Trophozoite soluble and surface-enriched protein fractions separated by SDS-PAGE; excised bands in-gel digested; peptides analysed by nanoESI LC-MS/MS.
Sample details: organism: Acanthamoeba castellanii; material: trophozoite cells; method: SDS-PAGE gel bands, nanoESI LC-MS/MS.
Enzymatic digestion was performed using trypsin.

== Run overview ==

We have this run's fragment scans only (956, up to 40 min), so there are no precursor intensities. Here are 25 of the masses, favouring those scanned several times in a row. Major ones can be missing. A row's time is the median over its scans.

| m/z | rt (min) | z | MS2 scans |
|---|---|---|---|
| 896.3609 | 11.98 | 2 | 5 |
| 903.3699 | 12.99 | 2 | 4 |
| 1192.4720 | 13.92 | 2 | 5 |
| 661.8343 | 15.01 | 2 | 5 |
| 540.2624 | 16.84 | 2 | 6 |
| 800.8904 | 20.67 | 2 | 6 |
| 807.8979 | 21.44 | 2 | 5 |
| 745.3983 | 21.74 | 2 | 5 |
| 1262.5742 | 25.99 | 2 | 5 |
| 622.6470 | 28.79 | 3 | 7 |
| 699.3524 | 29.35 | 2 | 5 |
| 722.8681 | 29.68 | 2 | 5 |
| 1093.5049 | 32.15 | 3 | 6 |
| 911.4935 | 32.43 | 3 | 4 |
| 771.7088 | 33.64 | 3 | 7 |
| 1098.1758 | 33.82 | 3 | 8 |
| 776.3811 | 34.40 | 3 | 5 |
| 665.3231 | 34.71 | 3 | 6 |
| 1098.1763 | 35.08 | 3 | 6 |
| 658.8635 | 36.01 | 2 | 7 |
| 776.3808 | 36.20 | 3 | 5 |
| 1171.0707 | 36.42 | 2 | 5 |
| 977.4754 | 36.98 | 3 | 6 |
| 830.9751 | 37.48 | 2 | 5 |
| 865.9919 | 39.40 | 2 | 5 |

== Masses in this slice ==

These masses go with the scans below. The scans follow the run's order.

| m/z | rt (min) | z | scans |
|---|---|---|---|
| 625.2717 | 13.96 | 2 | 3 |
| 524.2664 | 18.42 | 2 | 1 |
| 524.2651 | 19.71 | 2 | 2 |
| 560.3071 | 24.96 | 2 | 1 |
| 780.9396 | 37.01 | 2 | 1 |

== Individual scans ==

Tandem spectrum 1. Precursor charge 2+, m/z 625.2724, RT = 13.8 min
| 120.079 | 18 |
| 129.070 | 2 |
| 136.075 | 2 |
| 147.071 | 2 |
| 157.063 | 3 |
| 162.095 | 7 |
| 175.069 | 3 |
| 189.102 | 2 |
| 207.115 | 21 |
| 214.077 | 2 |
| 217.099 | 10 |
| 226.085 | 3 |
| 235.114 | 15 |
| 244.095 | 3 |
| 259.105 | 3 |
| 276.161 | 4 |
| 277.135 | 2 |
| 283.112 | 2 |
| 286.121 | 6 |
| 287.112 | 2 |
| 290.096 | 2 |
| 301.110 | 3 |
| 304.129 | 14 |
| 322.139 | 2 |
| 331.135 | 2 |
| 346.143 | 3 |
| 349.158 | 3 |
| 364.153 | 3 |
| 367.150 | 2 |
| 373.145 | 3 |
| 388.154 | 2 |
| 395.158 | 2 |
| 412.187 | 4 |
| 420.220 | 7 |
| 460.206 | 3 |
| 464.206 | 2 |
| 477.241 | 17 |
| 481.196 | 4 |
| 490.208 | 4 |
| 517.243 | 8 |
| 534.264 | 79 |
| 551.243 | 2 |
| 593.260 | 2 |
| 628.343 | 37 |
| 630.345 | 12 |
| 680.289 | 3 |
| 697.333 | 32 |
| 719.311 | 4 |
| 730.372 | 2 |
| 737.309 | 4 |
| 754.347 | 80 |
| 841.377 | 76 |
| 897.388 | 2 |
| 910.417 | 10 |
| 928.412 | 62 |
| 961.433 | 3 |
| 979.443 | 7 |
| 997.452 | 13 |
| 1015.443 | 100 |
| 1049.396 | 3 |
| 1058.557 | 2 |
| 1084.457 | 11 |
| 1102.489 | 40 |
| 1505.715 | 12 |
Assignment: FSSSSGYGGGSSR[Methyl], 85%; or none of these, 15%
Fragment annotation: y11 1015.443; y8 754.347; y6 534.264; y9 841.377; y10 928.412; y12 1102.489; y7 697.333; a2 207.115; immonium F 120.079; y5 477.241; b3-H2O 304.129; y12-H2O 1084.457; b2-H2O 217.099; y6-NH3 517.243; y4 420.220; y2 276.161; y9-H2O 2+ 412.187; y8-NH3 737.309; int(GGGS) 259.105; y7-NH3 680.289; int(SS) 175.069; int(SSGY) 395.158; b3 322.139; immonium Y 136.075

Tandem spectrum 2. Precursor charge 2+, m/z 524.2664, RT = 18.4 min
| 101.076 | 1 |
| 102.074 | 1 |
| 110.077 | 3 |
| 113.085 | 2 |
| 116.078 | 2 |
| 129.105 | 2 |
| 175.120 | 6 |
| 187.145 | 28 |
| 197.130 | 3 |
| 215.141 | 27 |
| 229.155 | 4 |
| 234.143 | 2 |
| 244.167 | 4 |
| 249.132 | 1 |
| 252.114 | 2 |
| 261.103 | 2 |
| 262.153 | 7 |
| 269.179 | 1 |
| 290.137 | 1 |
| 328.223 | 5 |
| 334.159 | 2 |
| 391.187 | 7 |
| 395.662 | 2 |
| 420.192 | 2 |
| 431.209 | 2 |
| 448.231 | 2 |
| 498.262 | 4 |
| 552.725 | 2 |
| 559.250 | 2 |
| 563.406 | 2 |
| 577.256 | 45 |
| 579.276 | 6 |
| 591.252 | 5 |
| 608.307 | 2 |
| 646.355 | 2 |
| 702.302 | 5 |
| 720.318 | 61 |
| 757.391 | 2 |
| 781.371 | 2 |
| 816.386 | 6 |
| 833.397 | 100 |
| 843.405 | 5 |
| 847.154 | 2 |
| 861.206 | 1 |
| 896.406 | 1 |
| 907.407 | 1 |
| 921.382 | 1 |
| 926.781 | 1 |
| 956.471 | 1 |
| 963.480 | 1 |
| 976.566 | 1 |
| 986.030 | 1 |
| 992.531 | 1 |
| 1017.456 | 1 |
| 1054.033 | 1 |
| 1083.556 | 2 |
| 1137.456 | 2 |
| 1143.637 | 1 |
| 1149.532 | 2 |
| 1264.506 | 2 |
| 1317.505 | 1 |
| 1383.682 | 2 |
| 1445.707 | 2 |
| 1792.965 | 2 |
Assignment: TLLE[Methyl]GEESR, 90%
Fragment annotation: y7 833.397; y6 720.318; y5 577.256; a2 187.145; b2 215.141; y3 391.187; y2 262.153; y1 175.120; y7-NH3 816.386; b3 328.223; y6-H2O 702.302; b2-H2O 197.130; y5-H2O 559.250

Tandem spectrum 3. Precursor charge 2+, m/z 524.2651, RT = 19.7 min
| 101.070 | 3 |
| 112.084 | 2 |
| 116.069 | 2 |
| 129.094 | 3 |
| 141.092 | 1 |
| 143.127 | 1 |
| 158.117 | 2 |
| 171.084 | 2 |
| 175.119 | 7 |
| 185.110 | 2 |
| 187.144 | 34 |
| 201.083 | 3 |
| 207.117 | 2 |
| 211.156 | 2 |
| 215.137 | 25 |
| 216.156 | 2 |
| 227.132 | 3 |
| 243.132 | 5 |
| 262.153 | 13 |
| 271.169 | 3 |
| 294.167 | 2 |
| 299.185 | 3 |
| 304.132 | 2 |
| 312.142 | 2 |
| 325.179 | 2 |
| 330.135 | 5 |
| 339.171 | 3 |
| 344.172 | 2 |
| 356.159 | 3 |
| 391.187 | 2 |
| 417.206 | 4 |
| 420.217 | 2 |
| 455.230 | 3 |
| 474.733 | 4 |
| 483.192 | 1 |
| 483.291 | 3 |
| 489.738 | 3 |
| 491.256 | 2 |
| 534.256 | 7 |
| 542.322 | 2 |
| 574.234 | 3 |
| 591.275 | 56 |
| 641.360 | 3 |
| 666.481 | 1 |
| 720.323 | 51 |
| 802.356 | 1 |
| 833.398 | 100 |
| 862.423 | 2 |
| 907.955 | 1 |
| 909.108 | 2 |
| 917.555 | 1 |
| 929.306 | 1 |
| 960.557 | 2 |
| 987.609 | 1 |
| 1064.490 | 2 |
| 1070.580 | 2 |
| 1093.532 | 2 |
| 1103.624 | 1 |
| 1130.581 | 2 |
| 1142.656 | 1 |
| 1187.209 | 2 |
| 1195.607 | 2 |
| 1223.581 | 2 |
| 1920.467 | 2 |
Assignment: TILEQSNSR, 65%; or none of these, 35%
Fragment annotation: y7 833.398; y5 591.275; y6 720.323; a2 187.144; b2 215.137; y2 262.153; y1 175.119; int(LE) 243.132; y7 2+ 417.206; immonium Q 101.070

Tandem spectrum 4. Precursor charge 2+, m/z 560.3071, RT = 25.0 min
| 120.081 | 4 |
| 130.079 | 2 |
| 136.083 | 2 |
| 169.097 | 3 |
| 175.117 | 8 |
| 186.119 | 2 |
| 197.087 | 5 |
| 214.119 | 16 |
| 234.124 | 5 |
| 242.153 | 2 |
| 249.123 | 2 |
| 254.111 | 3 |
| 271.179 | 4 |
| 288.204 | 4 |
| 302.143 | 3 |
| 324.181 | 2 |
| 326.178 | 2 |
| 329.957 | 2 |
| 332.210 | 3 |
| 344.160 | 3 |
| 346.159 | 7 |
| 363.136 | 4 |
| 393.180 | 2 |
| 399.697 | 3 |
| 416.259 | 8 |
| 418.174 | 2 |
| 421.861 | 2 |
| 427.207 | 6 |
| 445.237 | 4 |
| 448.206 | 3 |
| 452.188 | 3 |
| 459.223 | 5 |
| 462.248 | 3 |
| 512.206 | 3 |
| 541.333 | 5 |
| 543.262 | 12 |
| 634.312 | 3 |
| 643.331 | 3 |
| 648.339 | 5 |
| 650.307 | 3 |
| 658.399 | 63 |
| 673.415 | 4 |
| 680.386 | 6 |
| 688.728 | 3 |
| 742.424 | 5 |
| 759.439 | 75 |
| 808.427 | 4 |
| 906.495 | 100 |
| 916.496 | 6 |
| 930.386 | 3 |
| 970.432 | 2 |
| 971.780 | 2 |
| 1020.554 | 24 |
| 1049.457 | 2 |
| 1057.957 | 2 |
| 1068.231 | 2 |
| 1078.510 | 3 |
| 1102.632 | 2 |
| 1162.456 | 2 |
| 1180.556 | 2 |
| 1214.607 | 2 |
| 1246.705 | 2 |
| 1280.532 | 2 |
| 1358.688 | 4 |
Assignment: VNFTVE[Methyl]QIR, 90%
Fragment annotation: y7 906.495; y6 759.439; y5 658.399; y8 1020.554; b2 214.119; y3 416.259; y1 175.117; y7-NH3 2+ 445.237; y2-NH3 271.179; immonium F 120.081; y2 288.204; b3-NH3 344.160; int(FT) 249.123

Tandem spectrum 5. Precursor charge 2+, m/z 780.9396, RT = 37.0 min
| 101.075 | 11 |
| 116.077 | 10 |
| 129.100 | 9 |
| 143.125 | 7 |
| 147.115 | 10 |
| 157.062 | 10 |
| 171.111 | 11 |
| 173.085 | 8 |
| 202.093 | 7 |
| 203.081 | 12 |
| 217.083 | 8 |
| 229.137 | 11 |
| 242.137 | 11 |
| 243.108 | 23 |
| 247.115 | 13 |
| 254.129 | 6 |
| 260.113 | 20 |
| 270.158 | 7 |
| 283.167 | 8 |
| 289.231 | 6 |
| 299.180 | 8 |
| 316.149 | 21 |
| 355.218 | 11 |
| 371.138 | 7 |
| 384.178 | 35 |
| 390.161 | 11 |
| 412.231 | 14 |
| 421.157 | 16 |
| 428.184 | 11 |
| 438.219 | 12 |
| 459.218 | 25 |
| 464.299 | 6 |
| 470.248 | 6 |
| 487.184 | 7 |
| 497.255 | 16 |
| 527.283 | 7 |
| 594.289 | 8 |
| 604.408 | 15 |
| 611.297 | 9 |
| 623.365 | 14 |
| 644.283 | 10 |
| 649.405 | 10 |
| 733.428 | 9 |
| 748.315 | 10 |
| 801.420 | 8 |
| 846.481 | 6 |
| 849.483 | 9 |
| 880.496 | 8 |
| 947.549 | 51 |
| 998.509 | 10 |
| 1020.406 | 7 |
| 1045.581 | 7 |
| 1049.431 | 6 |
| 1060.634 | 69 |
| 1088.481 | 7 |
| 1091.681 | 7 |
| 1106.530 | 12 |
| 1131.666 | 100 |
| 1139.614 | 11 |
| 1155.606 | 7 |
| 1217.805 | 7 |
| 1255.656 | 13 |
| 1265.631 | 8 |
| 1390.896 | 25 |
Assignment: VAGTTALLNALE[Methyl]FVK, 30%; or none of these, 70%
Fragment annotation: y10 1131.666; y9 1060.634; y8 947.549; b2 171.111; y1 147.115; y1-H2O 129.100

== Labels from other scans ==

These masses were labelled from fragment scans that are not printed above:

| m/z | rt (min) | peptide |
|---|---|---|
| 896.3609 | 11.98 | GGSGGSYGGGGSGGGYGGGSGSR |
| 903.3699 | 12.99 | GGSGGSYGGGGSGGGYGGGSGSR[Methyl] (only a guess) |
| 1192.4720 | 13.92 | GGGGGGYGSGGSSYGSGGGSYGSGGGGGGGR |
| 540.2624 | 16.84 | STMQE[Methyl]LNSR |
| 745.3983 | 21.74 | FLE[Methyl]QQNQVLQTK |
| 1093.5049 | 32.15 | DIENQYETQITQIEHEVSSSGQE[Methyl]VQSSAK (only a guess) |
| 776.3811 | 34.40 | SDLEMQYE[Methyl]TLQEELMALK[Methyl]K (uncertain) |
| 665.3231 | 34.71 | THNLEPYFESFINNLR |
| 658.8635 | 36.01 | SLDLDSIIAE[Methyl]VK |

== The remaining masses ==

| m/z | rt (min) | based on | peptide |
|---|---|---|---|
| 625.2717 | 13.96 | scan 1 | FSSSSGYGGGSSR[Methyl] |
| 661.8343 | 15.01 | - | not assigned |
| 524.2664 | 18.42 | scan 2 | TLLE[Methyl]GEESR |
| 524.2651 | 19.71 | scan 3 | TILEQSNSR (uncertain) |
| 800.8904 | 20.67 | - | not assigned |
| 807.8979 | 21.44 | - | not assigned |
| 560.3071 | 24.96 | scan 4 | VNFTVE[Methyl]QIR |
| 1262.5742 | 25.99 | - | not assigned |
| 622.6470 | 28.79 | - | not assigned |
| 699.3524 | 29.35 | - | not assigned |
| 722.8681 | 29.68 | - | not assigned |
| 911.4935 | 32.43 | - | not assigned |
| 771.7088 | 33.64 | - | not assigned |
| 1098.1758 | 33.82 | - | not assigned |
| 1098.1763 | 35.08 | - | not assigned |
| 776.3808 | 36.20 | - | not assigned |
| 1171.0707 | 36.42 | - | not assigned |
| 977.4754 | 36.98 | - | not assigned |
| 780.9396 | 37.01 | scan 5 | VAGTTALLNALE[Methyl]FVK (only a guess) |
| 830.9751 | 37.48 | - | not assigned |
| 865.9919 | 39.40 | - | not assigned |